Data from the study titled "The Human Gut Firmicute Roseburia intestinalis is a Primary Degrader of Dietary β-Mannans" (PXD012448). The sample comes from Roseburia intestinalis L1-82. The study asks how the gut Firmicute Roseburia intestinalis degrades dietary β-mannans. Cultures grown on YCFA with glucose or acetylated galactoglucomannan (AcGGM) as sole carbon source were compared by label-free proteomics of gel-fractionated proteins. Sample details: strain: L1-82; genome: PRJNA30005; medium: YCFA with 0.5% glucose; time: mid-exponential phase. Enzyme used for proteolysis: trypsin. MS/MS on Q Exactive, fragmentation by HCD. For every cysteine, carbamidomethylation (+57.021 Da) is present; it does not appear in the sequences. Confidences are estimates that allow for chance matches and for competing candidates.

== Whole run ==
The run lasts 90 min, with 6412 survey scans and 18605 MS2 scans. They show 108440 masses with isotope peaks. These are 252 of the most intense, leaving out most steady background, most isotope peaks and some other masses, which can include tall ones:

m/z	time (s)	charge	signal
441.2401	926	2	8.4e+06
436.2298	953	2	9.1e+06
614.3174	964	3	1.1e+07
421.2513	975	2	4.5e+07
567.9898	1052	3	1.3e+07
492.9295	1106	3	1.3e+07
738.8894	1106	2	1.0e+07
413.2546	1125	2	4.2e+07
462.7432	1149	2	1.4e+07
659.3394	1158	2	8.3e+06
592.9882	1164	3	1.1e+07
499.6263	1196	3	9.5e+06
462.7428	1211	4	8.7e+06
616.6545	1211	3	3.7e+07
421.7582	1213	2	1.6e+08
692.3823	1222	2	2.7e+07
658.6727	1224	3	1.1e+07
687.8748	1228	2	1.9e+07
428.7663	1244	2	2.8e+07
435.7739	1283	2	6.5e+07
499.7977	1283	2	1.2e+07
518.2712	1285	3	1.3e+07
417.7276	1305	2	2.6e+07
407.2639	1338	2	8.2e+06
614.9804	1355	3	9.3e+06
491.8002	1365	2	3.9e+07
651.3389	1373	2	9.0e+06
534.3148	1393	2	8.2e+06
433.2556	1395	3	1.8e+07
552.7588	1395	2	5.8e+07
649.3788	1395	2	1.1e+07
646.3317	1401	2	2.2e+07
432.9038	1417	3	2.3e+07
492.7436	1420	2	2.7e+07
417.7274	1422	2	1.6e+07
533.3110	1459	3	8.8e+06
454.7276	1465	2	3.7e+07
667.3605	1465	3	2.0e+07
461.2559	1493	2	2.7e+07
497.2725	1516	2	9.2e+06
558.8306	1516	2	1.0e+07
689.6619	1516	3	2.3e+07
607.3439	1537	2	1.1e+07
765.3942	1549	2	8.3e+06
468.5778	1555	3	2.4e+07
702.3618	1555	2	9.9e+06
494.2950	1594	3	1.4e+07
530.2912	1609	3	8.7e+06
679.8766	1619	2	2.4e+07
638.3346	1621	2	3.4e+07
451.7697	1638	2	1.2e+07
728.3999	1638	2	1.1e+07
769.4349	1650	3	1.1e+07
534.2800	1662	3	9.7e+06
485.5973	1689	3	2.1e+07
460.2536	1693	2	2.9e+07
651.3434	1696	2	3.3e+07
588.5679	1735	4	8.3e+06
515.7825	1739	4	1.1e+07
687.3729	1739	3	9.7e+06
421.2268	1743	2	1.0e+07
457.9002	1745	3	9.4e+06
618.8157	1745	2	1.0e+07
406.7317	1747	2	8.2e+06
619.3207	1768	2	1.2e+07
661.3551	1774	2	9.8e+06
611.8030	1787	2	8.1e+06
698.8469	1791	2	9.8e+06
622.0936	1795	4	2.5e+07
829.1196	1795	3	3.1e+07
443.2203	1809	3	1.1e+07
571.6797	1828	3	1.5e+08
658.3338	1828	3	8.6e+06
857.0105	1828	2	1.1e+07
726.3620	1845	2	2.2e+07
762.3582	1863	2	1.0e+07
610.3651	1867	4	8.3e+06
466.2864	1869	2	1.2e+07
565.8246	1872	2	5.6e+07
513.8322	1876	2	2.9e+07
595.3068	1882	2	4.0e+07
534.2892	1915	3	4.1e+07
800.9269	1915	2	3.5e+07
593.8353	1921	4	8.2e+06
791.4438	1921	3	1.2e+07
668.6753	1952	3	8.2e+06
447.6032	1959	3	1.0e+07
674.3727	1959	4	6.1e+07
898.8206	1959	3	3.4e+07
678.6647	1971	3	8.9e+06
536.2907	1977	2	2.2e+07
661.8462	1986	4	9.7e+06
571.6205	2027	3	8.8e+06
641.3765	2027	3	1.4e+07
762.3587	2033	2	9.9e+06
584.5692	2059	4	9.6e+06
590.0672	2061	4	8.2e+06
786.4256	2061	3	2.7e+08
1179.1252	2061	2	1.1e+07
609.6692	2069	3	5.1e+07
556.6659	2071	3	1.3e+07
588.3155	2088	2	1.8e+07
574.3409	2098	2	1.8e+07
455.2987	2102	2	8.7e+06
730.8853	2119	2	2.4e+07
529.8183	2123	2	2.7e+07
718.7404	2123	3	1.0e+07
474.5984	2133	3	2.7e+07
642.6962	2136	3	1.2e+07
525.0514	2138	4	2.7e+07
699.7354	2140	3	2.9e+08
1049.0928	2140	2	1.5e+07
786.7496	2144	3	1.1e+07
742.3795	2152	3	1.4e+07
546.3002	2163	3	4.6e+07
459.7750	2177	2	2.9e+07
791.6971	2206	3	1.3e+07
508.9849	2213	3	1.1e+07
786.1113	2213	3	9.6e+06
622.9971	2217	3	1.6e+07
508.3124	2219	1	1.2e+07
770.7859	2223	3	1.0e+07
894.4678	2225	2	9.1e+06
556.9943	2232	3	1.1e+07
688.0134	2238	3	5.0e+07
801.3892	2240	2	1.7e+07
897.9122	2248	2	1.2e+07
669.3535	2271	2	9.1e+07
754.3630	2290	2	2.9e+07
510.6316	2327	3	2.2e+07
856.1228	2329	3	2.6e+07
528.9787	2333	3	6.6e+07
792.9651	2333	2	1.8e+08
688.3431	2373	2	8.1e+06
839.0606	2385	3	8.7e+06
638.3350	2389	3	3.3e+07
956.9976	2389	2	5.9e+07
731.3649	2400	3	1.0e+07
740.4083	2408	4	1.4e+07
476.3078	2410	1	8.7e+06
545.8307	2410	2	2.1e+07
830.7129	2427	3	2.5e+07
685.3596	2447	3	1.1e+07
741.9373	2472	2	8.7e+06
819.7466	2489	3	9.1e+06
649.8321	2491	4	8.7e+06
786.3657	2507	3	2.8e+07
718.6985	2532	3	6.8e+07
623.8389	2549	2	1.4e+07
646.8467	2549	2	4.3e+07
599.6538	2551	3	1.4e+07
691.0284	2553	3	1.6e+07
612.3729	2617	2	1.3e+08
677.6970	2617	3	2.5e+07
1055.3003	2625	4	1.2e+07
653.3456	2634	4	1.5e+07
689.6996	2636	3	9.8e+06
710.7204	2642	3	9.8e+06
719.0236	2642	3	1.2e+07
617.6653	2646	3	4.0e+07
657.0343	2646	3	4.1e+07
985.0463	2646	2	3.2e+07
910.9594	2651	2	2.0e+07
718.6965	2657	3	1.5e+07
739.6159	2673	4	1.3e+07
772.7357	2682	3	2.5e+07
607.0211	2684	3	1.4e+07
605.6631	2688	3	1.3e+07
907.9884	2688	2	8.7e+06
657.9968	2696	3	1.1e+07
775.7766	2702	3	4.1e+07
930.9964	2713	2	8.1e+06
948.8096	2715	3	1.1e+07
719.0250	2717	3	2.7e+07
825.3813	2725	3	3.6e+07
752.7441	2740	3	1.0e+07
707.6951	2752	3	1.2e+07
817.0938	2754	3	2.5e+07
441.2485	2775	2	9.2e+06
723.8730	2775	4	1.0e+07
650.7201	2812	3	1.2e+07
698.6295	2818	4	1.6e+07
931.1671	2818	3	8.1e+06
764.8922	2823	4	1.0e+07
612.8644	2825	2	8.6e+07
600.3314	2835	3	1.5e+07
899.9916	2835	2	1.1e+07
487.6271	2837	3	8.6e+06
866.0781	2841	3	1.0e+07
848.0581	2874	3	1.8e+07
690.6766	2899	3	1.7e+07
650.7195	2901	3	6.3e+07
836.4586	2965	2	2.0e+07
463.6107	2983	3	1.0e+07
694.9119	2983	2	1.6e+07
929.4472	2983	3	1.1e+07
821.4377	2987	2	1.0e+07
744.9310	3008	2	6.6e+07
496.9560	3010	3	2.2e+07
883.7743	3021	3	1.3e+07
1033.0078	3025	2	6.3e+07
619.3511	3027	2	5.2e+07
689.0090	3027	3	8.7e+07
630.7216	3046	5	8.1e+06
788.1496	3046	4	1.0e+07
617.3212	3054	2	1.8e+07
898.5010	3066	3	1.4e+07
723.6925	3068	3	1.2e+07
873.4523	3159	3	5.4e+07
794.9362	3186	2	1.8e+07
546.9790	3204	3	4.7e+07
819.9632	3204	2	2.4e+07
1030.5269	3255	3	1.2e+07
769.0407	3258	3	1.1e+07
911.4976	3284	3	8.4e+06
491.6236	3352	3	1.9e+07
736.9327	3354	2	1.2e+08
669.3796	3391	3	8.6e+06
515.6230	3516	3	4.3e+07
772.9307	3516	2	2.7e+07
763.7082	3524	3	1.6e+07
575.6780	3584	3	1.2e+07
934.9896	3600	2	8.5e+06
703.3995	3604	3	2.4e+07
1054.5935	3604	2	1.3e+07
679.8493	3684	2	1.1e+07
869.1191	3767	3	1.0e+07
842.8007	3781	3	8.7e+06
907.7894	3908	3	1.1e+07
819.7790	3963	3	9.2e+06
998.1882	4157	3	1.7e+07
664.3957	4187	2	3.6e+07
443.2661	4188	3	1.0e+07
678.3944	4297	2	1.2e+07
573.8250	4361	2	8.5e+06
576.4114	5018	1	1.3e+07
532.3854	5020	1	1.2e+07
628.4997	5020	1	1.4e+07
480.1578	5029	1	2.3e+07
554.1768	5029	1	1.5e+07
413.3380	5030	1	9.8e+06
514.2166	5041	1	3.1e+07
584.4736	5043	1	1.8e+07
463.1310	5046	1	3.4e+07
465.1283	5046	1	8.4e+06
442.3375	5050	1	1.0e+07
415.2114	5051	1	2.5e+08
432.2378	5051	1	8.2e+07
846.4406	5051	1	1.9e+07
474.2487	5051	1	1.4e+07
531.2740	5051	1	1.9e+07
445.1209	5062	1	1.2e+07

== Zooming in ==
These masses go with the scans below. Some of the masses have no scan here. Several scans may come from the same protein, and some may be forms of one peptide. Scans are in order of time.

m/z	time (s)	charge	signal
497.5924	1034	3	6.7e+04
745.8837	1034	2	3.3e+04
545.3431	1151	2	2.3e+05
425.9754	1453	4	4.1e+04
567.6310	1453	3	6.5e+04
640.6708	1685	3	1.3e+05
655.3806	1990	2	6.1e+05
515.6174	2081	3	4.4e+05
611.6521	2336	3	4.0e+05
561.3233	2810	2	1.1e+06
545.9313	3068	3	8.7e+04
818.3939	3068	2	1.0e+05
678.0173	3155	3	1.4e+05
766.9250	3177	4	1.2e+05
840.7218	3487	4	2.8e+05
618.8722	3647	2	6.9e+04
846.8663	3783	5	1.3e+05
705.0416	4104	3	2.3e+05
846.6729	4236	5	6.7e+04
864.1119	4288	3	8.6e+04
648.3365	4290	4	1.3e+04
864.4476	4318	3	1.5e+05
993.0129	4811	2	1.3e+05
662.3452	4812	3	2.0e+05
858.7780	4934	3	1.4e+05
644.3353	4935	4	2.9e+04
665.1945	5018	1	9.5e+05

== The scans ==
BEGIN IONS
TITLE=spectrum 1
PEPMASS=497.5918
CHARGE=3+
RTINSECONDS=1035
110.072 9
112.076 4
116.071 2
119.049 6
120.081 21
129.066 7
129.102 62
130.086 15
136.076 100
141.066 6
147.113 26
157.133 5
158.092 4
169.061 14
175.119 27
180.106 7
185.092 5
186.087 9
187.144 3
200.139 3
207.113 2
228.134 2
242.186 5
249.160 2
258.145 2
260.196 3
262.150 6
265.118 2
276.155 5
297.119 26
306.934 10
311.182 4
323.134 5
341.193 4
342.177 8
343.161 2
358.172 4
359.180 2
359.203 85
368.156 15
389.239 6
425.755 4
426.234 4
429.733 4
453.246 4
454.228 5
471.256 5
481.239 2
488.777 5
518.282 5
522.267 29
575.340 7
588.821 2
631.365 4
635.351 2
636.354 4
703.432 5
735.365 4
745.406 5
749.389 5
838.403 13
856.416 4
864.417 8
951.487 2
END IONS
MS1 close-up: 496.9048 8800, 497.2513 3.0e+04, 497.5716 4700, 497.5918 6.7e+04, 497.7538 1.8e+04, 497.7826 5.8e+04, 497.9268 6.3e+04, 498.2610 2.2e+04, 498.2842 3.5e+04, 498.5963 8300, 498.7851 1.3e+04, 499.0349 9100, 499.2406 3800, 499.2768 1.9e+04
Identified fragments:
175.119: y1 +R
262.150: y2 +S
359.203: y3 +P
180.106: y3²⁺
522.267: y4 +Y
635.351: y5 +L
749.389: y6 +N
864.417: y7 +D
588.821: y10²⁺ +ALK
856.416: b8
158.092: y1-NH3
341.193: y3-H2O
342.177: y3-NH3
169.061: b2-H2O
297.119: b3-H2O
368.156: b4-H2O
481.239: b5-H2O
838.403: b8-H2O
951.487: b9-H2O
185.092: int(PS)
186.087: int(GQ)
200.139: int(NL-CO)
228.134: int(NL)
242.186: int(LK)
343.161: int(DNL)
358.172: int(KDN)
471.256: int(LKDN)
136.076: Imm-Y
Possible identities:
1. EGQALKDNLYPSR (0.99)
Source protein: UDP-glucose 6-dehydrogenase (ROSINTL182_05747, C7G780)
Apparently also in the isolation window: M(+15.99)TNLELEK [z=2] - y1 147.113, y2 276.155, y3 389.239, y4 518.282, y5 631.365, y6 745.406

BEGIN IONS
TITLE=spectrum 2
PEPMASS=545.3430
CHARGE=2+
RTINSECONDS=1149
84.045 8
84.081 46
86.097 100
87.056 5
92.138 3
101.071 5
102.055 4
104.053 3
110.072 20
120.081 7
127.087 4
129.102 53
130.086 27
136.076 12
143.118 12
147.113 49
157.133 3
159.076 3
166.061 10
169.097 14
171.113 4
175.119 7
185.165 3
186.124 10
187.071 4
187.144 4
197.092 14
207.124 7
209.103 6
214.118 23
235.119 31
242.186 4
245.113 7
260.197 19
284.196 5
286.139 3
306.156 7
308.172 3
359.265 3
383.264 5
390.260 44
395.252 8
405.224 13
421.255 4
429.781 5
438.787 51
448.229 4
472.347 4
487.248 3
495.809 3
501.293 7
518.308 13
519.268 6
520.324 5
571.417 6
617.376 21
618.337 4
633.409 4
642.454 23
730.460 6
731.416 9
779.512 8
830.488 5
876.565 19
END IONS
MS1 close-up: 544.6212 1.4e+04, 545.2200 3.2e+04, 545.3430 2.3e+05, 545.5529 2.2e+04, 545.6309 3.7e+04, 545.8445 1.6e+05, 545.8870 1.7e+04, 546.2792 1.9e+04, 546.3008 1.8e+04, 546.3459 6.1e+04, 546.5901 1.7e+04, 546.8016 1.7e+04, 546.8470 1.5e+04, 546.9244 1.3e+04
Identified fragments:
147.113: y1 +K
260.197: y2 +I
359.265: y3 +V
472.347: y4 +I
571.417: y5 +V
642.454: y6 +A
779.512: y7 +H
390.260: y7²⁺
876.565: y8 +P
438.787: y8²⁺
495.809: y9²⁺ +N
214.118: b2 +VN
448.229: b4 +PH
519.268: b5 +A
618.337: b6 +V
731.416: b7 +I
830.488: b8 +V
129.102: y1-H2O
130.086: y1-NH3
242.186: y2-H2O
197.092: b2-NH3
186.124: a2
143.118: int(AV-CO)
171.113: int(AV)
207.124: int(PH-CO)
209.103: int(HA)
235.119: int(PH)
284.196: int(AVI)
306.156: int(PHA)
308.172: int(HAV)
383.264: int(AVIV)
405.224: int(PHAV)
421.255: int(HAVI)
518.308: int(PHAVI)
617.376: int(PHAVIV)
84.081: Imm-K-NH3
86.097: Imm-L/I
87.056: Imm-N
110.072: Imm-H
Possible identities:
1. VNPHAVIVIK (0.99)
Source protein: UDP-glucose 6-dehydrogenase (ROSINTL182_05747, C7G780)

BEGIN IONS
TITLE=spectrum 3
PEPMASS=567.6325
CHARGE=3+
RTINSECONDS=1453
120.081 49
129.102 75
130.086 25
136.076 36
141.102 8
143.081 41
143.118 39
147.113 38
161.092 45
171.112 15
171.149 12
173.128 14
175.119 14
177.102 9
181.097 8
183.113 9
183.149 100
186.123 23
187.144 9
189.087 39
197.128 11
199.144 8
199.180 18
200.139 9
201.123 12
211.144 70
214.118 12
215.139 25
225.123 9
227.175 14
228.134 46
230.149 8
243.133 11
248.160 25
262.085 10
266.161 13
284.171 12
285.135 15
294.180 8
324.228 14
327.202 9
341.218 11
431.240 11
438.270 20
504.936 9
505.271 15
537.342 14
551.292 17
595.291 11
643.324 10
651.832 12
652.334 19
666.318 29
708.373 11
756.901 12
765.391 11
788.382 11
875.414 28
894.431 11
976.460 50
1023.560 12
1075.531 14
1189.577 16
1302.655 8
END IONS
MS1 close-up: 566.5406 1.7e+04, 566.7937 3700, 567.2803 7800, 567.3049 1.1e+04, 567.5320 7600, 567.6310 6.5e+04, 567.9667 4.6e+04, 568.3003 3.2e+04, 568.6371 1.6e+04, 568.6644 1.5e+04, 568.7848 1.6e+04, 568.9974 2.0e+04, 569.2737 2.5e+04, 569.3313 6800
Identified fragments:
147.113: y1 +K
284.171: y2 +H
431.240: y3 +F
788.382: y6 +GYH
875.414: y7 +S
976.460: y8 +T
1075.531: y9 +V
1189.577: y10 +N
595.291: y10²⁺
1302.655: y11 +L
651.832: y11²⁺
708.373: y12²⁺ +L
756.901: y13²⁺ +P
504.936: y13³⁺
189.087: b2 +ST
129.102: y1-H2O
130.086: y1-NH3
266.161: y2-H2O
643.324: y11-NH3²⁺
161.092: a2
324.228: int(PLL)
327.202: int(LNV)
341.218: int(LLN)
438.270: int(PLLN)
537.342: int(PLLNV)
120.081: Imm-F
136.076: Imm-Y
505.271: y13³⁺ 13C
Possible identities:
1. STPLLNVTSGYHFHK (0.99)
Source protein: HTH domain protein (niaR, C7G7P7)

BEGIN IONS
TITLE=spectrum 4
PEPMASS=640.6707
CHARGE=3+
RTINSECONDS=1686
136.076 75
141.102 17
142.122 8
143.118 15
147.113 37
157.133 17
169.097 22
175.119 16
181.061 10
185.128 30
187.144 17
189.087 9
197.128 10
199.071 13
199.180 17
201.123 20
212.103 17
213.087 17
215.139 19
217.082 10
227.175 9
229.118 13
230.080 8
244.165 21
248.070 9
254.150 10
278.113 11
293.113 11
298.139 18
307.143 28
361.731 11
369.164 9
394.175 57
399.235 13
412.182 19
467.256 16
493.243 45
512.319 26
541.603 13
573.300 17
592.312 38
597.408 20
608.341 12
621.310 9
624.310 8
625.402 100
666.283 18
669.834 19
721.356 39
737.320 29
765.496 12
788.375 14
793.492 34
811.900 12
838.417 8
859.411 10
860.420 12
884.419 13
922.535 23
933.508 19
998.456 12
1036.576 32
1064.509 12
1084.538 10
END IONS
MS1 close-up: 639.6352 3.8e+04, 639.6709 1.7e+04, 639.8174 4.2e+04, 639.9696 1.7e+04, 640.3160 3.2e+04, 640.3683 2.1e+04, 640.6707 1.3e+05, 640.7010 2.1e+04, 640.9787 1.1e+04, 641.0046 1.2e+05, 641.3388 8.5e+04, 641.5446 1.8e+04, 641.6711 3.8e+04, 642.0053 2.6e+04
Identified fragments:
147.113: y1 +K
307.143: y2 +C
394.175: y3 +S
493.243: y4 +V
592.312: y5 +V
721.356: y6 +E
884.419: y7 +Y
998.456: y8 +N
399.235: b3 +IRE
512.319: b4 +I
625.402: b5 +L
361.731: b6²⁺ +P
793.492: b7 +A
922.535: b8 +E
1036.576: b9 +N
597.408: a5
765.496: a7
141.102: int(PA-CO)
169.097: int(PA)
199.180: int(IL-CO)
201.123: int(EV-CO)
227.175: int(IL)
229.118: int(EV)
248.070: int(SC)
278.113: int(NY)
293.113: int(YE)
298.139: int(PAE)
412.182: int(PAEN)
136.076: Imm-Y
Possible identities:
1. IREILPAENYEVVSCK (0.99)
Source protein: Molybdenum cofactor synthesis domain protein (mog, C7GB17)

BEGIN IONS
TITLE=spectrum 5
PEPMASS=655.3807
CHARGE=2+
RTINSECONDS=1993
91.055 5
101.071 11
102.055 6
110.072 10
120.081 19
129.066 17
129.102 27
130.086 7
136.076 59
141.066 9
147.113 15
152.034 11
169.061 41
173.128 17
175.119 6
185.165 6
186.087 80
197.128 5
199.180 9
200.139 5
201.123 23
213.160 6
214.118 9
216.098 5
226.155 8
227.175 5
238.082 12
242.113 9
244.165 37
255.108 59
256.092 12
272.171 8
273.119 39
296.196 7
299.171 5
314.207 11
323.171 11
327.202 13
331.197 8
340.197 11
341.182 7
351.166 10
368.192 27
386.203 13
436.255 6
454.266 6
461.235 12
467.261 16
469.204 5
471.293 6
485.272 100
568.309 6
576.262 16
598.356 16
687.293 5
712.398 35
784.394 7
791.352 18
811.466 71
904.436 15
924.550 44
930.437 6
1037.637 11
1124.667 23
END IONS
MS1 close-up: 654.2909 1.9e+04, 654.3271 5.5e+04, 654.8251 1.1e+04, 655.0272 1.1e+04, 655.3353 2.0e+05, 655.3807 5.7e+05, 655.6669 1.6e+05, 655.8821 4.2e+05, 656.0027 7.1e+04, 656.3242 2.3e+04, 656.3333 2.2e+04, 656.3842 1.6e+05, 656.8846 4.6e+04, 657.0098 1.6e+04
Identified fragments:
147.113: y1 +K
244.165: y2 +P
331.197: y3 +S
485.272: y5 +PG
811.466: y8 +VNL
924.550: y9 +I
1037.637: y10 +L
1124.667: y11 +S
186.087: b2 +GQ
273.119: b3 +S
386.203: b4 +L
598.356: b6 +IV
712.398: b7 +N
129.102: y1-H2O
130.086: y1-NH3
226.155: y2-H2O
467.261: y5-H2O
454.266: y9-NH3²⁺
169.061: b2-NH3
255.108: b3-H2O
256.092: b3-NH3
368.192: b4-H2O
173.128: int(SL-CO)
185.165: int(IV-CO)
199.180: int(LI-CO)
201.123: int(SL)
213.160: int(IV)
214.118: int(VN)
216.098: int(QS)
227.175: int(LI)
242.113: int(PGS)
296.196: int(SLI-H2O)
314.207: int(SLI)
327.202: int(IVN)
101.071: Imm-Q
Possible identities:
1. GQSLIVNLPGSPK (0.99)
Source protein: Molybdenum cofactor synthesis domain protein (mog, C7GB17)

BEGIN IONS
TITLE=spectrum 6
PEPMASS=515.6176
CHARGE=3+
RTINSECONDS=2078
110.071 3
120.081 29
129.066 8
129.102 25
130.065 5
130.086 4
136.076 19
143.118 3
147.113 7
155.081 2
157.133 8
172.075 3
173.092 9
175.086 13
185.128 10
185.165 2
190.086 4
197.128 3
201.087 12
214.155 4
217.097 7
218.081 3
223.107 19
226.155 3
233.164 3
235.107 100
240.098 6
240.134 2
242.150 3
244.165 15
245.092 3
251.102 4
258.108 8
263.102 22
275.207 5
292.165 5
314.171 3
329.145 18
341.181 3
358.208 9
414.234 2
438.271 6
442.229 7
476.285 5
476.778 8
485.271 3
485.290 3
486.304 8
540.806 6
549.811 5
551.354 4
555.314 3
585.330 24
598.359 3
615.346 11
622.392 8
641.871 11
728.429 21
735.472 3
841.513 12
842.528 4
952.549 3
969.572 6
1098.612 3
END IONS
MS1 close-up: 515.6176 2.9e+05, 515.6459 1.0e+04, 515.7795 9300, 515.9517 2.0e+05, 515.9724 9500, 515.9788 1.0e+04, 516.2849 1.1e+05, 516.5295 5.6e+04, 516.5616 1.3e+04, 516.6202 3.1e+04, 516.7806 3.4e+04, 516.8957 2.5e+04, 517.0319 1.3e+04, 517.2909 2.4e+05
Identified fragments:
147.113: y1 +K
244.165: y2 +P
358.208: y3 +N
486.304: y4 +K
615.346: y5 +E
728.429: y6 +L
841.513: y7 +I
969.572: y8 +Q
485.290: y8²⁺
1098.612: y9 +E
549.811: y9²⁺
585.330: y10²⁺ +A
641.871: y11²⁺ +I
263.102: b2 +DF
129.102: y1-H2O
130.086: y1-NH3
226.155: y2-H2O
341.181: y3-NH3
952.549: y8-NH3
476.285: y8-H2O²⁺
476.778: y8-NH3²⁺
540.806: y9-H2O²⁺
245.092: b2-H2O
235.107: a2
157.133: int(IA-CO)
173.092: int(AE-CO)
185.128: int(IA)
201.087: int(AE)
214.155: int(QI-CO)
240.098: int(EQ-H2O)
242.150: int(QI)
258.108: int(EQ)
314.171: int(IAE)
329.145: int(AEQ)
442.229: int(IAEQ)
485.271: int(LEKN)
120.081: Imm-F
Possible identities:
1. DFIAEQILEKNPK (0.99)
Source protein: UDP-glucose 6-dehydrogenase (ROSINTL182_05747, C7G780)

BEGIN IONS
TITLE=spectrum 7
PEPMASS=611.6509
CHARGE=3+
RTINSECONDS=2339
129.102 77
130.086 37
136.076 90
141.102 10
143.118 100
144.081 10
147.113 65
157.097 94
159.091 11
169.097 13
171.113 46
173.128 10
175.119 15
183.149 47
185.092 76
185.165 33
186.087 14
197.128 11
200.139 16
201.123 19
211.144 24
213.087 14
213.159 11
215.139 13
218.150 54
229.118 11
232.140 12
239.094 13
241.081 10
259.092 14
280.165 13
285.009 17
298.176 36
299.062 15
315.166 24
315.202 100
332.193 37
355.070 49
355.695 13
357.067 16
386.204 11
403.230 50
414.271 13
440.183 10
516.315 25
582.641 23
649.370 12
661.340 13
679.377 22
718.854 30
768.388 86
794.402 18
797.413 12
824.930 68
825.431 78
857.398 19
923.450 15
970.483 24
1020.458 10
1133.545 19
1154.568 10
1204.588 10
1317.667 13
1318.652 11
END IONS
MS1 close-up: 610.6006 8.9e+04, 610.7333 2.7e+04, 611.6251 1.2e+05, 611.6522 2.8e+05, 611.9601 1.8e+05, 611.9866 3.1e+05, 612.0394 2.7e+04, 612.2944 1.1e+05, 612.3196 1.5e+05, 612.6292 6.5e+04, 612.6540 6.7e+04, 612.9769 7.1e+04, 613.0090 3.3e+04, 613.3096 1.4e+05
Identified fragments:
147.113: y1 +K
218.150: y2 +A
332.193: y3 +N
403.230: y4 +A
516.315: y5 +L
679.377: y6 +Y
794.402: y7 +D
923.450: y8 +E
661.340: y11²⁺ +REI
718.854: y12²⁺ +D
768.388: y13²⁺ +V
824.930: y14²⁺ +L
582.641: y15³⁺ +P
185.092: b2 +SP
298.176: b3 +L
797.413: b7
1154.568: b10 +IED
129.102: y1-H2O
130.086: y1-NH3
200.139: y2-H2O
201.123: y2-NH3
315.166: y3-NH3
386.204: y4-NH3
280.165: b3-H2O
157.097: a2
183.149: int(PL-CO)
185.165: int(LV-CO)
186.087: int(AN)
211.144: int(PL)
213.159: int(LV)
136.076: Imm-Y
825.431: y14²⁺ 13C
Possible identities:
1. SPLVDREIEDYLANAK (0.99)
Source protein: UDP-glucose 6-dehydrogenase (ROSINTL182_05747, C7G780)

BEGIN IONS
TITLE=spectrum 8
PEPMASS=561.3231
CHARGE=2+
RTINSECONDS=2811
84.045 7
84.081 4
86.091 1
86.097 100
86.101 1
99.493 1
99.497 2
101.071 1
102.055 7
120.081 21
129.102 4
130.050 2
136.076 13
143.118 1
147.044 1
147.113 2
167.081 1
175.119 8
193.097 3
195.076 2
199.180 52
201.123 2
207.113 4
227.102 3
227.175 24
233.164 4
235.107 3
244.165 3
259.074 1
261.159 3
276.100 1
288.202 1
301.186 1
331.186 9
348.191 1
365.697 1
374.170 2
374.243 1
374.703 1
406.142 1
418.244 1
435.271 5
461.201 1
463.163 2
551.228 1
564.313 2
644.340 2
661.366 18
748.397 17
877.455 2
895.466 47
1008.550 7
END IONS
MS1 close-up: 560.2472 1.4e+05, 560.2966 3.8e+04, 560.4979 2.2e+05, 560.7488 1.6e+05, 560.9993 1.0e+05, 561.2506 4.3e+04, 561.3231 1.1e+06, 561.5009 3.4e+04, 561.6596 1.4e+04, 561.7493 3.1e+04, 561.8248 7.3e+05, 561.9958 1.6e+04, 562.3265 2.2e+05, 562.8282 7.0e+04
Identified fragments:
175.119: y1 +R
288.202: y2 +L
435.271: y3 +F
564.313: y4 +E
661.366: y5 +P
331.186: y5²⁺
748.397: y6 +S
374.703: y6²⁺
895.466: y7 +F
1008.550: y8 +L
227.175: b2 +IL
374.243: b3 +F
418.244: y3-NH3
644.340: y5-NH3
365.697: y6-H2O²⁺
877.455: y7-H2O
199.180: a2
207.113: int(FS-CO)
227.102: int(PE)
233.164: int(LF-CO)
235.107: int(FS)
261.159: int(LF)
348.191: int(LFS)
374.170: int(PEF)
461.201: int(FSPE)
84.045: Imm-E-H2O
86.097: Imm-L/I
102.055: Imm-E
120.081: Imm-F
Possible identities:
1. ILFSPEFLR (0.99)
Source protein: UDP-glucose 6-dehydrogenase (ROSINTL182_05747, C7G780)

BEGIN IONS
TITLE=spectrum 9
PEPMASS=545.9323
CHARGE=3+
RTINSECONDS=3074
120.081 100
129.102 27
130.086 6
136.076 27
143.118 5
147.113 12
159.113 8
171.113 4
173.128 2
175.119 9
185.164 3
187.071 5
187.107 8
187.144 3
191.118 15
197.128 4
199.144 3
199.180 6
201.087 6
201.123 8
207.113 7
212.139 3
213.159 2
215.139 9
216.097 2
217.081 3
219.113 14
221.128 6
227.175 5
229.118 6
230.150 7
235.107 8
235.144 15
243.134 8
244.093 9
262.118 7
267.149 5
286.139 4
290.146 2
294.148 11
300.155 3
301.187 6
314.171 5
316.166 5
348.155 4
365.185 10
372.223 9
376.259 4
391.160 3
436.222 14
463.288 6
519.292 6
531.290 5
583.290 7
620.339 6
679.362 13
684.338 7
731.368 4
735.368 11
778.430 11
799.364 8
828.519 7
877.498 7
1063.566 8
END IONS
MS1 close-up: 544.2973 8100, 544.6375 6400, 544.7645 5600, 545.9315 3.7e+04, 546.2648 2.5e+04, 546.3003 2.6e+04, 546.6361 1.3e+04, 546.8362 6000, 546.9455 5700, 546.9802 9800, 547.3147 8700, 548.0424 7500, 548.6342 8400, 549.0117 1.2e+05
Identified fragments:
147.113: y1 +K
294.148: y2 +M(+15.99)
365.185: y3 +A
436.222: y4 +A
583.290: y5 +F
684.338: y6 +T
799.364: y7 +D
187.107: b2 +VS
129.102: y1-H2O
130.086: y1-NH3
230.150: y2-CH4SO
301.187: y3-CH4SO
348.155: y3-NH3
372.223: y4-CH4SO
519.292: y5-CH4SO
620.339: y6-CH4SO
735.368: y7-CH4SO
316.166: b3-H2O
159.113: a2
391.160: int(FNE)
120.081: Imm-F
Possible identities:
1. VSFFNELDTFAAM(+15.99)K (0.99)
Source protein: UDP-glucose 6-dehydrogenase (ROSINTL182_05747, C7G780)

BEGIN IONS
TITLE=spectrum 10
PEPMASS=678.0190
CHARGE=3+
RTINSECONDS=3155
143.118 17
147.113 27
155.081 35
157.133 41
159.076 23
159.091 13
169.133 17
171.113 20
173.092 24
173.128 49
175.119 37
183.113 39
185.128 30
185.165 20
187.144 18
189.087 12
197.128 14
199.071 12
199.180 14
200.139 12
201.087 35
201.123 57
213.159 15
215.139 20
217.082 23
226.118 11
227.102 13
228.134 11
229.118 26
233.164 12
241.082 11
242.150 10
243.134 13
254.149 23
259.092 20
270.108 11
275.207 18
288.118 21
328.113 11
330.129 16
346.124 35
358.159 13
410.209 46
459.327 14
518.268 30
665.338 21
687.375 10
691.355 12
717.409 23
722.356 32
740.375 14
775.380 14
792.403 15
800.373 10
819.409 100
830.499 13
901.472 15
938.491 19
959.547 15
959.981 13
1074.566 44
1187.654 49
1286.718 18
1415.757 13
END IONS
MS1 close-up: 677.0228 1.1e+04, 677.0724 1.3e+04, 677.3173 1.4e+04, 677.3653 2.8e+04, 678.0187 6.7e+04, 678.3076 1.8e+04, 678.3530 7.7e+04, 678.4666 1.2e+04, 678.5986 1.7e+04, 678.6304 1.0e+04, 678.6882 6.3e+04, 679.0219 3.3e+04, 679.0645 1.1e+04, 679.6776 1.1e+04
Identified fragments:
147.113: y1 +K
275.207: y2 +K
459.327: y4 +AL
717.409: y6 +EE
830.499: y7 +I
959.547: y8 +E
1074.566: y9 +D
1187.654: y10 +L
1286.718: y11 +V
1415.757: y12 +E
959.981: y17²⁺
201.123: b2 +IS
183.113: b2-H2O
254.149: b3-H2O
173.128: a2
270.108: int(SAE-H2O)
288.118: int(SAE)
328.113: int(ESE-H2O)
330.129: int(EEA)
346.124: int(ESE)
358.159: int(EEV)
Possible identities:
1. ISAESEEVLDEIEEALKK (0.99)
Source protein: HTH domain protein (niaR, C7G7P7)

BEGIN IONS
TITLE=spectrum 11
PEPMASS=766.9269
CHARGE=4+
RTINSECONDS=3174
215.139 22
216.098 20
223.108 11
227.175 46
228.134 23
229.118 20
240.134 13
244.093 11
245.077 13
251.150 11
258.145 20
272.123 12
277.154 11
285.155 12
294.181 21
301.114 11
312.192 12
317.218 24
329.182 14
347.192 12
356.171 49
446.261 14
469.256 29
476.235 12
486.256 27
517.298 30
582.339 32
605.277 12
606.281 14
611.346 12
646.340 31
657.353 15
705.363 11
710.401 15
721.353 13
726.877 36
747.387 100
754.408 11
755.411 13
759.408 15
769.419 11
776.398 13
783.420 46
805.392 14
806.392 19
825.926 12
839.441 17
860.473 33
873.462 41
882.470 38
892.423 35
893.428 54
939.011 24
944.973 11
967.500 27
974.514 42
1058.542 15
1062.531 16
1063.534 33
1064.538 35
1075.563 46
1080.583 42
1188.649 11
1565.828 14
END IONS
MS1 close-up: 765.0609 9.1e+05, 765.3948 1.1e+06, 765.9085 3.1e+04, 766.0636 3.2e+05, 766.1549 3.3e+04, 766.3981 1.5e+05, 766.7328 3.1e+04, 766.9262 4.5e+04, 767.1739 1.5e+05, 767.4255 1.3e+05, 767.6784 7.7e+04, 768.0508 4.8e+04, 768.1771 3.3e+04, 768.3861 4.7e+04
Identified fragments:
317.218: y3 +AVK
446.261: y4 +E
517.298: y5 +A
646.340: y6 +E
747.387: y7 +T
860.473: y8 +L
974.514: y9 +N
1075.563: y10 +T
1188.649: y11 +L
356.171: b3 +FAH
469.256: b4 +L
582.339: b5 +L
710.401: b6 +Q
839.441: b7 +E
967.500: b9 +GA
1080.583: b10 +I
726.877: b13²⁺ +KED
1565.828: b14 +I
783.420: b14²⁺
882.470: b16²⁺ +PT
939.011: b17²⁺ +L
1058.542: y10-NH3
347.192: b6-NH3²⁺
873.462: b16-H2O²⁺
215.139: int(TL)
216.098: int(TN)
227.175: int(LL)
228.134: int(NL)
229.118: int(DI)
240.134: int(KE-H2O)
245.077: int(ED)
251.150: int(HL)
258.145: int(KE)
272.123: int(AEA)
294.181: int(IPT-H2O)
312.192: int(IPT)
329.182: int(LTN)
486.256: int(IKED)
Possible identities:
1. FAHLLQEGAIKEDIPTLLTNLTEAEAVK (0.90)
Source protein: UDP-glucose 6-dehydrogenase (ROSINTL182_05747, C7G780)

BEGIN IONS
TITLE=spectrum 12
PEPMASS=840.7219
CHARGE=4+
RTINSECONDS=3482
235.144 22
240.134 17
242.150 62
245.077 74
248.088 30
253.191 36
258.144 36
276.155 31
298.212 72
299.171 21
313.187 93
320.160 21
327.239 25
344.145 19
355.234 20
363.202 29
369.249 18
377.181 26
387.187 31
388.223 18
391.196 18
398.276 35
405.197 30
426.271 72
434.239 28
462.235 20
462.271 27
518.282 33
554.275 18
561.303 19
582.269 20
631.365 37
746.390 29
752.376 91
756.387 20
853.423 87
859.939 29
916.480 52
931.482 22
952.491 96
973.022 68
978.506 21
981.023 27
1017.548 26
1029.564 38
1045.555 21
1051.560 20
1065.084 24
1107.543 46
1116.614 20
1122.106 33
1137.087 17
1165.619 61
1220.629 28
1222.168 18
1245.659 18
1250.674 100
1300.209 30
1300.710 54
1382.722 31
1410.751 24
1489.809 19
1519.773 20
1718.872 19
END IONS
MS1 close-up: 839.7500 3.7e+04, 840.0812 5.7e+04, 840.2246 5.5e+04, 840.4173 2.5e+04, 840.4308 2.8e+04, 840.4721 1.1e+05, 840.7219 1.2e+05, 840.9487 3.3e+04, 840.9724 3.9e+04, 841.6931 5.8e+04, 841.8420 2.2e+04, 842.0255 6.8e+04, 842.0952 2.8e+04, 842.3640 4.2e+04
Identified fragments:
276.155: y2 +EK
405.197: y3 +E
518.282: y4 +I
631.365: y5 +I
746.390: y6 +D
1017.548: y9 +TAV
1116.614: y10 +V
1245.659: y11 +E
1382.722: y12 +H
1519.773: y13 +H
1718.872: y15 +AQ
859.939: y15²⁺
973.022: y17²⁺ +LL
1029.564: y18²⁺ +I
1065.084: y19²⁺ +A
1122.106: y20²⁺ +N
1165.619: y21²⁺ +S
1222.168: y22²⁺ +L
1250.674: y23²⁺ +G
1300.209: y24²⁺ +V
298.212: b3 +IAI
369.249: b4 +A
426.271: b5 +G
258.144: y2-H2O
387.187: y3-H2O
398.276: a5
242.150: int(IAG)
299.171: int(NAI)
313.187: int(LAQ)
320.160: int(GYV)
355.234: int(IAGI)
377.181: int(GYVG)
391.196: int(GIGY)
1300.710: y24²⁺ 13C
Possible identities:
1. IAIAGIGYVGLSNAILLAQHHEVTAVDIIEEK at M+2 (0.99)
Source protein: UDP-glucose 6-dehydrogenase (ROSINTL182_05747, C7G780)

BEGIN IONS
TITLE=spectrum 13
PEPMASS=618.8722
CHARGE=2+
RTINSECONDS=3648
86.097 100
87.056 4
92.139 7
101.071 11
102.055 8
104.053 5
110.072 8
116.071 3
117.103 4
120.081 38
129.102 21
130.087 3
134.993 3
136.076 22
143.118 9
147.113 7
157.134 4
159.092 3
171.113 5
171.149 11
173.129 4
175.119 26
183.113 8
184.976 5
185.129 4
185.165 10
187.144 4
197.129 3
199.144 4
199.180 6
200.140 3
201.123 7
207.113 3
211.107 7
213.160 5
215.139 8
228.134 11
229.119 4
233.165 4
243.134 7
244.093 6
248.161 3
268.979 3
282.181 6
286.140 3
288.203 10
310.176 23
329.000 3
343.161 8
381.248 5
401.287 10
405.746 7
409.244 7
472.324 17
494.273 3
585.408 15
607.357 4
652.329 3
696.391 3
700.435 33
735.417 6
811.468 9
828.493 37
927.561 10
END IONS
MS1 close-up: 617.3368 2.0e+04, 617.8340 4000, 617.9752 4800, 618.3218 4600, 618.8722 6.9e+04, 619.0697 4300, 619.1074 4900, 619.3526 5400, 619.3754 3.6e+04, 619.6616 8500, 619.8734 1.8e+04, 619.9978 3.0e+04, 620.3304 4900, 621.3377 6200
Identified fragments:
175.119: y1 +R
288.203: y2 +L
401.287: y3 +L
472.324: y4 +A
585.408: y5 +I
700.435: y6 +D
828.493: y7 +Q
927.561: y8 +V
211.107: b2 +(-17.03)-QV
310.176: b3 +V
409.244: b4 +V
652.329: b6 +QD
811.468: y7-NH3
405.746: y7-H2O²⁺
183.113: a2
282.181: a3
381.248: a4
157.134: int(IA-CO)
171.149: int(VV-CO)
185.129: int(IA)
199.144: int(VV)
200.140: int(VQ-CO)
201.123: int(DI-CO)
228.134: int(VQ)
229.119: int(DI)
244.093: int(QD)
343.161: int(VQD)
86.097: Imm-L/I
101.071: Imm-Q
Possible identities:
1. (-17.03)-QVVVQDIALLR (0.99)
Source protein: HTH domain protein (niaR, C7G7P7)

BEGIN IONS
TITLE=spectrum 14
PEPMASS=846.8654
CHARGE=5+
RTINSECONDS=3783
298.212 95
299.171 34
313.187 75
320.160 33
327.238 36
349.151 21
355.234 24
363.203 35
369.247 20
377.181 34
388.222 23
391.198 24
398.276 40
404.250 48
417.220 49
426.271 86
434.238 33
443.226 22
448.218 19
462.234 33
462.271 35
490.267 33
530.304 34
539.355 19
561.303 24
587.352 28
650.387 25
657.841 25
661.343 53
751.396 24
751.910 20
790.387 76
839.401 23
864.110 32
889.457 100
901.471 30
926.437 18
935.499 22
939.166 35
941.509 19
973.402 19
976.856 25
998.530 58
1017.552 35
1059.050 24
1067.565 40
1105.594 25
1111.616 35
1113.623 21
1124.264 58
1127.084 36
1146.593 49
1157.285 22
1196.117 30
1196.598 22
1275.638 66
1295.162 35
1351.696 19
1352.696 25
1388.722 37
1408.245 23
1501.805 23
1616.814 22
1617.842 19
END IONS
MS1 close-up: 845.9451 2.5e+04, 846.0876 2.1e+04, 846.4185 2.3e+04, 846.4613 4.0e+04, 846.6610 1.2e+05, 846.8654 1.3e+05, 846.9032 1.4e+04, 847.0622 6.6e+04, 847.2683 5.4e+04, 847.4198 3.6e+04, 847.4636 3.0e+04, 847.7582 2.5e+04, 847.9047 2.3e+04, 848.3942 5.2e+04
Identified fragments:
417.220: y3 +NQR
530.304: y4 +I
661.343: y5 +M
790.387: y6 +E
889.457: y7 +V
1017.552: y8 +K
1146.593: y9 +E
1275.638: y10 +E
1388.722: y11 +I
1501.805: y12 +I
751.396: y12²⁺
1616.814: y13 +D
1127.084: y19²⁺
1295.162: y22²⁺ +AQH
1351.696: y23²⁺ +L
901.471: y23³⁺
1408.245: y24²⁺ +L
939.166: y24³⁺
976.856: y25³⁺ +I
1067.565: y28³⁺ +SNA
1124.264: y30³⁺ +GL
1157.285: y31³⁺ +V
298.212: b3 +IAI
369.247: b4 +A
426.271: b5 +G
539.355: b6 +I
935.499: y16-H2O²⁺
398.276: a5
299.171: int(NAI)
313.187: int(LAQ)
320.160: int(GYV)
355.234: int(IAGI)
377.181: int(GYVG)
391.198: int(GIGY)
Possible identities:
1. IAIAGIGYVGLSNAILLAQHHEVTAVDIIEEKVEMINQR at M+2 (0.85)
2. IAIAGIGYVGLSN(+0.98)AILLAQHHEVTAVDIIEEKVEMINQR at M+1 (0.10)
Deamidation and a 13C precursor both add about 1 Da.
Source protein: UDP-glucose 6-dehydrogenase (ROSINTL182_05747, C7G780)

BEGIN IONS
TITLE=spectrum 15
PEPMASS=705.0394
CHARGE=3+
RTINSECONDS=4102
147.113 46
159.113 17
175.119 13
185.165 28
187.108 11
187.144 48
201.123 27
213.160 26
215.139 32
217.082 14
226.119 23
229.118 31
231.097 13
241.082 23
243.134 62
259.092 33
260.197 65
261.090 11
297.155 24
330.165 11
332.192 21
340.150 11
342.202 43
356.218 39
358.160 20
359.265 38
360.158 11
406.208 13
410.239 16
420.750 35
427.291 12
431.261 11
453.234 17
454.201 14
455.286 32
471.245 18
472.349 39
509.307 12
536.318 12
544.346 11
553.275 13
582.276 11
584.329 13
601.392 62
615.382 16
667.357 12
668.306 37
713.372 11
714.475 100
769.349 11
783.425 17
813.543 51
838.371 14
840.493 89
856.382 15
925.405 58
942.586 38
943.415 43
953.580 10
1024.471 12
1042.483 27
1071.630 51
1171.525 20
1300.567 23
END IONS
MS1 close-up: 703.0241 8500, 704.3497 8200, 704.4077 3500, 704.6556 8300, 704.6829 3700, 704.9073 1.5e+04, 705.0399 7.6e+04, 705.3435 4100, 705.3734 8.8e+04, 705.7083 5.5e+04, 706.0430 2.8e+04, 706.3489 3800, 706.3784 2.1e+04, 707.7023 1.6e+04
Identified fragments:
147.113: y1 +K
260.197: y2 +L
359.265: y3 +V
472.349: y4 +L
601.392: y5 +E
714.475: y6 +L
813.543: y7 +V
942.586: y8 +E
1071.630: y9 +E
536.318: y9²⁺
406.208: b3 +KNY
553.275: b4 +F
668.306: b5 +D
769.349: b6 +T
856.382: b7 +S
943.415: b8 +S
1042.483: b9 +V
1171.525: b10 +E
1300.567: b11 +E
226.119: b2-NH3
838.371: b7-H2O
925.405: b8-H2O
1024.471: b9-H2O
159.113: int(SV-CO)
185.165: int(VL-CO)
187.108: int(SV)
201.123: int(VE-CO)
213.160: int(VL)
217.082: int(DT)
229.118: int(VE)
231.097: int(EE-CO)
241.082: int(EE-H2O)
243.134: int(LE)
259.092: int(EE)
340.150: int(VEE-H2O)
342.202: int(EVL)
356.218: int(LEL)
358.160: int(VEE)
455.286: int(VLEL)
471.245: int(EEVL)
Possible identities:
1. KNYFDTSSVEEVLELVLK (0.99)
Source protein: UDP-glucose 6-dehydrogenase (ROSINTL182_05747, C7G780)
Apparently also in the isolation window: TLSELASVMEVLPQALVNAK [z=3] - b2 215.139, y3 332.192, y4 431.261, y5 544.346, y6 615.382, y8 840.493, y9 953.580

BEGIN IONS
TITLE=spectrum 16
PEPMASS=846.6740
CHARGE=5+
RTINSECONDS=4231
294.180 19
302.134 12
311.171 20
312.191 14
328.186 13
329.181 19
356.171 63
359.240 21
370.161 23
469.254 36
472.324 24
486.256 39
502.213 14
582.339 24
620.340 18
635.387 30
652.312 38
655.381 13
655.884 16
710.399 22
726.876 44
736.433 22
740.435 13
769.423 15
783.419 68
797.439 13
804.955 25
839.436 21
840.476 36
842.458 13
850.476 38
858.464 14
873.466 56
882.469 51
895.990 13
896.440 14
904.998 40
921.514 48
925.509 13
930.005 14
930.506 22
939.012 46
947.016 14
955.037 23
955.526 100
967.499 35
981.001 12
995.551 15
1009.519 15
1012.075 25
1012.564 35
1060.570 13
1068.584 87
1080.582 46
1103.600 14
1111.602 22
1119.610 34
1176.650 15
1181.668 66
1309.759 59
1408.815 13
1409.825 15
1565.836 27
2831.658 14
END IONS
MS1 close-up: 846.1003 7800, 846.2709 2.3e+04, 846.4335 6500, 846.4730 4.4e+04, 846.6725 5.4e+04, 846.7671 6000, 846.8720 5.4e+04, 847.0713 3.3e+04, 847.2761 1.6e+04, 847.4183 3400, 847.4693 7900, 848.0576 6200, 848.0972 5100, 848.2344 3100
Identified fragments:
359.240: y3 +ALR
472.324: y4 +L
635.387: y5 +Y
736.433: y6 +T
850.476: y7 +N
921.514: y8 +A
1068.584: y9 +F
1181.668: y10 +L
1309.759: y11 +K
655.381: y11²⁺
740.435: y13²⁺ +AV
804.955: y14²⁺ +E
840.476: y15²⁺ +A
904.998: y16²⁺ +E
955.526: y17²⁺ +T
1119.610: y20²⁺ +TNL
356.171: b3 +FAH
469.254: b4 +L
582.339: b5 +L
710.399: b6 +Q
839.436: b7 +E
967.499: b9 +GA
1080.582: b10 +I
726.876: b13²⁺ +KED
1565.836: b14 +I
783.419: b14²⁺
882.469: b16²⁺ +PT
939.012: b17²⁺ +L
995.551: b18²⁺ +L
895.990: y16-H2O²⁺
947.016: y17-NH3²⁺
1060.570: y19-NH3²⁺
873.466: b16-H2O²⁺
930.005: b17-H2O²⁺
930.506: b17-NH3²⁺
294.180: int(IPT-H2O)
302.134: int(TEA)
311.171: int(LTN-H2O)
312.191: int(IPT)
329.181: int(LTN)
486.256: int(IKED)
655.884: y11²⁺ 13C
Possible identities:
1. FAHLLQEGAIKEDIPTLLTNLTEAEAVKLFANTYLALR at M+2 (0.90)
2. FAHLLQEGAIKEDIPTLLTN(+0.98)LTEAEAVKLFANTYLALR at M+1 (0.05)
Deamidation and a 13C precursor both add about 1 Da.
Source protein: UDP-glucose 6-dehydrogenase (ROSINTL182_05747, C7G780)

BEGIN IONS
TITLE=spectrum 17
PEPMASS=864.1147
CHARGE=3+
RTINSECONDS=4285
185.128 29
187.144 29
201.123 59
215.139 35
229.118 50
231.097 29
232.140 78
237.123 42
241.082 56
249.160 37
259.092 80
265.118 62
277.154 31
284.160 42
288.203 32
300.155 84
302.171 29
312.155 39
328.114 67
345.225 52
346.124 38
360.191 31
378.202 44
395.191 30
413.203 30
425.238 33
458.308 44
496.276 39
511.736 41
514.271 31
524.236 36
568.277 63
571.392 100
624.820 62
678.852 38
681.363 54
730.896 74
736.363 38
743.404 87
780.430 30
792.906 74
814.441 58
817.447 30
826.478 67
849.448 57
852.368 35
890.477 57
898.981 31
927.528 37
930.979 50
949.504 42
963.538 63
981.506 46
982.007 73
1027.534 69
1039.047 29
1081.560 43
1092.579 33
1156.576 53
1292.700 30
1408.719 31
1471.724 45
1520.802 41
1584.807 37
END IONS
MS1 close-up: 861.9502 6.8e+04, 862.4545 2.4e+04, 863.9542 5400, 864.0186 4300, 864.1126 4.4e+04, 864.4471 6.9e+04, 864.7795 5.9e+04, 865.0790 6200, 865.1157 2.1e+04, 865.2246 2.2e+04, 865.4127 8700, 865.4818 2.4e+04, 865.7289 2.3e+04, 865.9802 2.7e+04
Identified fragments:
232.140: y2 +GR
345.225: y3 +L
458.308: y4 +L
571.392: y5 +I
890.477: y8 +GM(+15.99)D
1027.534: y9 +H
514.271: y9²⁺
1156.576: y10 +E
678.852: y12²⁺ +SL
1471.724: y13 +D
736.363: y13²⁺
1584.807: y14 +L
792.906: y14²⁺
849.448: y15²⁺ +I
930.979: y16²⁺ +Y
981.506: y17²⁺ +T
1081.560: y19²⁺ +SL
300.155: b3 +AVE
826.478: y8-CH4SO
963.538: y9-CH4SO
1092.579: y10-CH4SO
1292.700: y12-CH4SO
1520.802: y14-CH4SO
817.447: y15-CH4SO²⁺
898.981: y16-CH4SO²⁺
949.504: y17-CH4SO²⁺
284.160: int(SLT-H2O)
302.171: int(SLT)
328.114: int(EES-H2O)
346.124: int(EES)
360.191: int(LTY-H2O)
378.202: int(LTY)
982.007: y17²⁺ 13C
Possible identities:
1. AVEESLTYILDSLEHGM(+15.99)DILLGR (0.99)
Source protein: Molybdenum cofactor synthesis domain protein (mog, C7GB17)

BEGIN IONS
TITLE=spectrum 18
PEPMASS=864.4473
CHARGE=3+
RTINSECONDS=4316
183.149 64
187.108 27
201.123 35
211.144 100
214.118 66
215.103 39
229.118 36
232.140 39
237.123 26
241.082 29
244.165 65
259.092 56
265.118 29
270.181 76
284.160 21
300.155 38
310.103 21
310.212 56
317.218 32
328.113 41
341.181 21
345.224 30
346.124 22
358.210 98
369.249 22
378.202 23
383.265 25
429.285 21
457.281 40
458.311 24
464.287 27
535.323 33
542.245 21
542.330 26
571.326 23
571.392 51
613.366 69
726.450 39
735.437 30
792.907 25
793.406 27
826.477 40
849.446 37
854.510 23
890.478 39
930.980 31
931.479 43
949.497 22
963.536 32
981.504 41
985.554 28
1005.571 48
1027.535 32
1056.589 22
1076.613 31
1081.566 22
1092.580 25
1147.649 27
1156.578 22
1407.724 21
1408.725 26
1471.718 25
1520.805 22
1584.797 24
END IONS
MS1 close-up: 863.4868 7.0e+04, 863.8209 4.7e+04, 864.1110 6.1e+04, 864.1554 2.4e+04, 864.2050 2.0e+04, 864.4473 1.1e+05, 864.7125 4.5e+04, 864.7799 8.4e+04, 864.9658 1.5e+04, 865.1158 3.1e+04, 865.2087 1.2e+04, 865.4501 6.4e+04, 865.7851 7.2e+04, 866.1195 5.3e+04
Identified fragments:
232.140: y2 +GR
345.224: y3 +L
458.311: y4 +L
571.392: y5 +I
890.478: y8 +GM(+15.99)D
1027.535: y9 +H
1156.578: y10 +E
1471.718: y13 +DSL
1584.797: y14 +L
792.907: y14²⁺
849.446: y15²⁺ +I
930.980: y16²⁺ +Y
981.504: y17²⁺ +T
1081.566: y19²⁺ +SL
300.155: b3 +AVE
826.477: y8-CH4SO
963.536: y9-CH4SO
1092.580: y10-CH4SO
1407.724: y13-CH4SO
1520.805: y14-CH4SO
328.113: int(EES-H2O)
346.124: int(EES)
378.202: int(LTY)
793.406: y14²⁺ 13C
931.479: y16²⁺ 13C
1408.725: y13-CH4SO 13C
Possible identities:
1. AVEESLTYILDSLEHGM(+15.99)DILLGR at M+1 (0.99)
Source protein: Molybdenum cofactor synthesis domain protein (mog, C7GB17)

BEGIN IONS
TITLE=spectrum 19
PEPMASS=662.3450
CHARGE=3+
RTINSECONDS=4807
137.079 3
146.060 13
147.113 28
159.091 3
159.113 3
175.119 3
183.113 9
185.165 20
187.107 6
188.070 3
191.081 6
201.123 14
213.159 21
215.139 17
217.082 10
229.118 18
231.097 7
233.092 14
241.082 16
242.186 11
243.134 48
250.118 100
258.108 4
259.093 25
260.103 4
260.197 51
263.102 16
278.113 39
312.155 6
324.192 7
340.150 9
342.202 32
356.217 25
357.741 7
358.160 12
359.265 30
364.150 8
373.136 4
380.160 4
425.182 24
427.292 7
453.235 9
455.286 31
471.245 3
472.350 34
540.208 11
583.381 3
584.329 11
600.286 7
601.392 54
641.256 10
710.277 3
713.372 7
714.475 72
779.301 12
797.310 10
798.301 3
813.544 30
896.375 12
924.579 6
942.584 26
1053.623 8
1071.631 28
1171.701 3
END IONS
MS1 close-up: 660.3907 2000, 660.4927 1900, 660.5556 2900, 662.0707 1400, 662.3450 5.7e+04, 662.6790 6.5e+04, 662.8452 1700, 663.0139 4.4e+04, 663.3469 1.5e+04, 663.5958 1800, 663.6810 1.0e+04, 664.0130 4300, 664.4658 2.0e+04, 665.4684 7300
Relative to scan 15, this peptide measures about 128.08 Da lighter. Recurring here: that scan's y2, y3, y4, y5, y6, y7, y8 and y9. Moved by the same mass: that scan's b4 to 425.182 (b3 here), b6 to 641.256 (b5 here).
Identified fragments:
147.113: y1 +K
260.197: y2 +L
359.265: y3 +V
472.350: y4 +L
601.392: y5 +E
714.475: y6 +L
357.741: y6²⁺
813.544: y7 +V
942.584: y8 +E
1071.631: y9 +E
278.113: b2 +NY
425.182: b3 +F
540.208: b4 +D
641.256: b5 +T
242.186: y2-H2O
583.381: y5-H2O
924.579: y8-H2O
1053.623: y9-H2O
260.103: b2-H2O
710.277: b6-H2O
797.310: b7-H2O
798.301: b7-NH3
896.375: b8-H2O
250.118: a2
159.113: int(SV-CO)
185.165: int(VL-CO)
187.107: int(SV)
201.123: int(VE-CO)
213.159: int(VL)
215.139: int(LE-CO)
217.082: int(DT)
229.118: int(VE)
231.097: int(EE-CO)
241.082: int(EE-H2O)
243.134: int(LE)
259.093: int(EE)
263.102: int(FD)
324.192: int(EVL-H2O)
340.150: int(VEE-H2O)
342.202: int(EVL)
356.217: int(LEL)
358.160: int(VEE)
364.150: int(FDT)
455.286: int(VLEL)
471.245: int(EEVL)
Possible identities:
1. NYFDTSSVEEVLELVLK (0.99)
Source protein: UDP-glucose 6-dehydrogenase (ROSINTL182_05747, C7G780)

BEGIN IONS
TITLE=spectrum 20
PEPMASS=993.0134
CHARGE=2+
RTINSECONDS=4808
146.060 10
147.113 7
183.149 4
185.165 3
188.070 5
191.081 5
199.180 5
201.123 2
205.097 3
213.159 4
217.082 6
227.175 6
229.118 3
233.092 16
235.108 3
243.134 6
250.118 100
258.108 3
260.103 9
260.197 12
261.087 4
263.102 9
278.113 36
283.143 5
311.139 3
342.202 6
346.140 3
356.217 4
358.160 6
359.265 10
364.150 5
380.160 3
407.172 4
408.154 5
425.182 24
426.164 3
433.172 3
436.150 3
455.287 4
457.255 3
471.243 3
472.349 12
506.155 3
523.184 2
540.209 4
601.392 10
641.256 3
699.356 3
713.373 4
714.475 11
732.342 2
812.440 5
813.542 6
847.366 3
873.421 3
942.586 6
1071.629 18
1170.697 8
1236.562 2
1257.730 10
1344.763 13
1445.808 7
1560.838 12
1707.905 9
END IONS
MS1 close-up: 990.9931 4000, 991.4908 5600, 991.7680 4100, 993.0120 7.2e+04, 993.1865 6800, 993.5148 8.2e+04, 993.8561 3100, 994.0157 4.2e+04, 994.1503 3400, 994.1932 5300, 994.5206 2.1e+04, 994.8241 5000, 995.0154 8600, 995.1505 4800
Same neutral mass as scan 19, in a different charge state and at about the same time. The peaks in common include that scan's y2, y3, y4, y5, y6, y7, y8 and y9.
Identified fragments:
147.113: y1 +K
260.197: y2 +L
359.265: y3 +V
472.349: y4 +L
601.392: y5 +E
714.475: y6 +L
813.542: y7 +V
942.586: y8 +E
1071.629: y9 +E
1170.697: y10 +V
1257.730: y11 +S
1344.763: y12 +S
1445.808: y13 +T
1560.838: y14 +D
1707.905: y15 +F
278.113: b2 +NY
425.182: b3 +F
540.209: b4 +D
641.256: b5 +T
260.103: b2-H2O
261.087: b2-NH3
407.172: b3-H2O
408.154: b3-NH3
523.184: b4-NH3
250.118: a2
185.165: int(VL-CO)
201.123: int(VE-CO)
213.159: int(VL)
217.082: int(DT)
229.118: int(VE)
235.108: int(FD-CO)
243.134: int(LE)
263.102: int(FD)
283.143: int(YF-CO)
311.139: int(YF)
342.202: int(EVL)
346.140: int(FDT-H2O)
356.217: int(LEL)
358.160: int(VEE)
364.150: int(FDT)
426.164: int(YFD)
455.287: int(VLEL)
471.243: int(EEVL)
Possible identities:
1. NYFDTSSVEEVLELVLK (0.99)
Source protein: UDP-glucose 6-dehydrogenase (ROSINTL182_05747, C7G780)

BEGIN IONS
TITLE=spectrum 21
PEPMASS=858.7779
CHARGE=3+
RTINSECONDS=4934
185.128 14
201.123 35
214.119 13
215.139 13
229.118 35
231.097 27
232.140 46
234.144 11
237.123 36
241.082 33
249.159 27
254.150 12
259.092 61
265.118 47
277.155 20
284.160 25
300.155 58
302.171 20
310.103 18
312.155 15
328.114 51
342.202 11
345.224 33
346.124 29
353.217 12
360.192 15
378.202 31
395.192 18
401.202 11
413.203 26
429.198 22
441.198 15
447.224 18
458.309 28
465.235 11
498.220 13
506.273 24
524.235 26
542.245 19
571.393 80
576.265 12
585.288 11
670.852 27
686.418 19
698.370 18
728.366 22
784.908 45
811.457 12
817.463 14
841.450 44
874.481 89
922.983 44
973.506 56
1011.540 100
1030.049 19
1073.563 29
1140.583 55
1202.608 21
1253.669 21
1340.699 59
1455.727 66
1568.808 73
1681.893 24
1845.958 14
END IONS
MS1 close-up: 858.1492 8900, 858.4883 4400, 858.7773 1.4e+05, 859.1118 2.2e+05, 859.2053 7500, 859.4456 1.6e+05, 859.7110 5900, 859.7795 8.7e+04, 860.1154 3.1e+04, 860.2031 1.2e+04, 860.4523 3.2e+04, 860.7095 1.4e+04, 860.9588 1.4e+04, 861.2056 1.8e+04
Compared with scan 17, the neutral mass is about 16.01 Da lighter. Recurring here: scan 17's b3, y2, y3, y4 and y5. Shifted by that mass, divided by the ion's charge: scan 17's y8 to 874.481, y9 to 1011.540, y9²⁺ to 506.273, y10 to 1140.583, y12²⁺ to 670.852.
Identified fragments:
232.140: y2 +GR
345.224: y3 +L
458.309: y4 +L
571.393: y5 +I
686.418: y6 +D
817.463: y7 +M
874.481: y8 +G
1011.540: y9 +H
506.273: y9²⁺
1140.583: y10 +E
1253.669: y11 +L
1340.699: y12 +S
670.852: y12²⁺
1455.727: y13 +D
728.366: y13²⁺
1568.808: y14 +L
784.908: y14²⁺
1681.893: y15 +I
841.450: y15²⁺
922.983: y16²⁺ +Y
973.506: y17²⁺ +T
1030.049: y18²⁺ +L
1073.563: y19²⁺ +S
1202.608: y21²⁺ +EE
300.155: b3 +AVE
429.198: b4 +E
498.220: b5-H2O
401.202: a4
201.123: int(SL)
215.139: int(LT)
229.118: int(VE)
231.097: int(EE-CO)
237.123: int(TY-CO)
241.082: int(EE-H2O)
249.159: int(YI-CO)
259.092: int(EE)
265.118: int(TY)
277.155: int(YI)
284.160: int(SLT-H2O)
302.171: int(SLT)
328.114: int(EES-H2O)
342.202: int(ILD)
346.124: int(EES)
360.192: int(LTY-H2O)
378.202: int(LTY)
465.235: int(SLTY)
Possible identities:
1. AVEESLTYILDSLEHGMDILLGR (0.99)
Source protein: Molybdenum cofactor synthesis domain protein (mog, C7GB17)

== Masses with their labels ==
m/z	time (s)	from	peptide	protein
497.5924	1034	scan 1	EGQALKDNLYPSR	UDP-glucose 6-dehydrogenase (C7G780)
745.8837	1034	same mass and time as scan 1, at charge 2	EGQALKDNLYPSR	UDP-glucose 6-dehydrogenase (C7G780)
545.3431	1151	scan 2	VNPHAVIVIK	UDP-glucose 6-dehydrogenase (C7G780)
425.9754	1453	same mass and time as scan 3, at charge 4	STPLLNVTSGYHFHK	niaR
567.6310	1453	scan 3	STPLLNVTSGYHFHK	niaR
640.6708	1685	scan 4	IREILPAENYEVVSCK	mog
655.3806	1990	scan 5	GQSLIVNLPGSPK	mog
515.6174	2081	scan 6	DFIAEQILEKNPK	UDP-glucose 6-dehydrogenase (C7G780)
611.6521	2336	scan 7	SPLVDREIEDYLANAK	UDP-glucose 6-dehydrogenase (C7G780)
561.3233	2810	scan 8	ILFSPEFLR	UDP-glucose 6-dehydrogenase (C7G780)
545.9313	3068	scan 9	VSFFNELDTFAAM(+15.99)K	UDP-glucose 6-dehydrogenase (C7G780)
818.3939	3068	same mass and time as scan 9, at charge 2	VSFFNELDTFAAM(+15.99)K	UDP-glucose 6-dehydrogenase (C7G780)
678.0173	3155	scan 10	ISAESEEVLDEIEEALKK	niaR
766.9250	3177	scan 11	FAHLLQEGAIKEDIPTLLTNLTEAEAVK	UDP-glucose 6-dehydrogenase (C7G780)
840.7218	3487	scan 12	IAIAGIGYVGLSNAILLAQHHEVTAVDIIEEK at M+2	UDP-glucose 6-dehydrogenase (C7G780)
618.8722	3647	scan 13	(-17.03)-QVVVQDIALLR	niaR
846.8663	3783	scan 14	IAIAGIGYVGLSNAILLAQHHEVTAVDIIEEKVEMINQR at M+2	UDP-glucose 6-dehydrogenase (C7G780)
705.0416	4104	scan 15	KNYFDTSSVEEVLELVLK	UDP-glucose 6-dehydrogenase (C7G780)
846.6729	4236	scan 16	FAHLLQEGAIKEDIPTLLTNLTEAEAVKLFANTYLALR at M+2	UDP-glucose 6-dehydrogenase (C7G780)
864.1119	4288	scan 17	AVEESLTYILDSLEHGM(+15.99)DILLGR	mog
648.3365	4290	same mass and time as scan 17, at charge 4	AVEESLTYILDSLEHGM(+15.99)DILLGR	mog
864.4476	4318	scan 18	AVEESLTYILDSLEHGM(+15.99)DILLGR at M+1	mog
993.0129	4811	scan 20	NYFDTSSVEEVLELVLK	UDP-glucose 6-dehydrogenase (C7G780)
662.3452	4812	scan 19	NYFDTSSVEEVLELVLK	UDP-glucose 6-dehydrogenase (C7G780)
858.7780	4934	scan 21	AVEESLTYILDSLEHGMDILLGR	mog
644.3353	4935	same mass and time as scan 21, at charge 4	AVEESLTYILDSLEHGMDILLGR	mog
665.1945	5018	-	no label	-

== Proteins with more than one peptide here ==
- Scans 1, 2, 6, 7, 8, 9, 11, 12, 14, 15, 16, 19 and 20: 12 peptides of UDP-glucose 6-dehydrogenase (ROSINTL182_05747, C7G780). These scans cover residues 36-74, 76-91, 122-149, 169-190, 209-260 and 324-336 of its 427 residues.
- Scans 3, 10 and 13: 3 peptides of HTH domain protein (niaR, C7G7P7). These scans cover residues 39-49 and 134-166 of its 178 residues.
- Scans 4, 5, 17, 18 and 21: 3 peptides of Molybdenum cofactor synthesis domain protein (mog, C7GB17). These scans cover residues 29-44 and 124-159 of its 166 residues.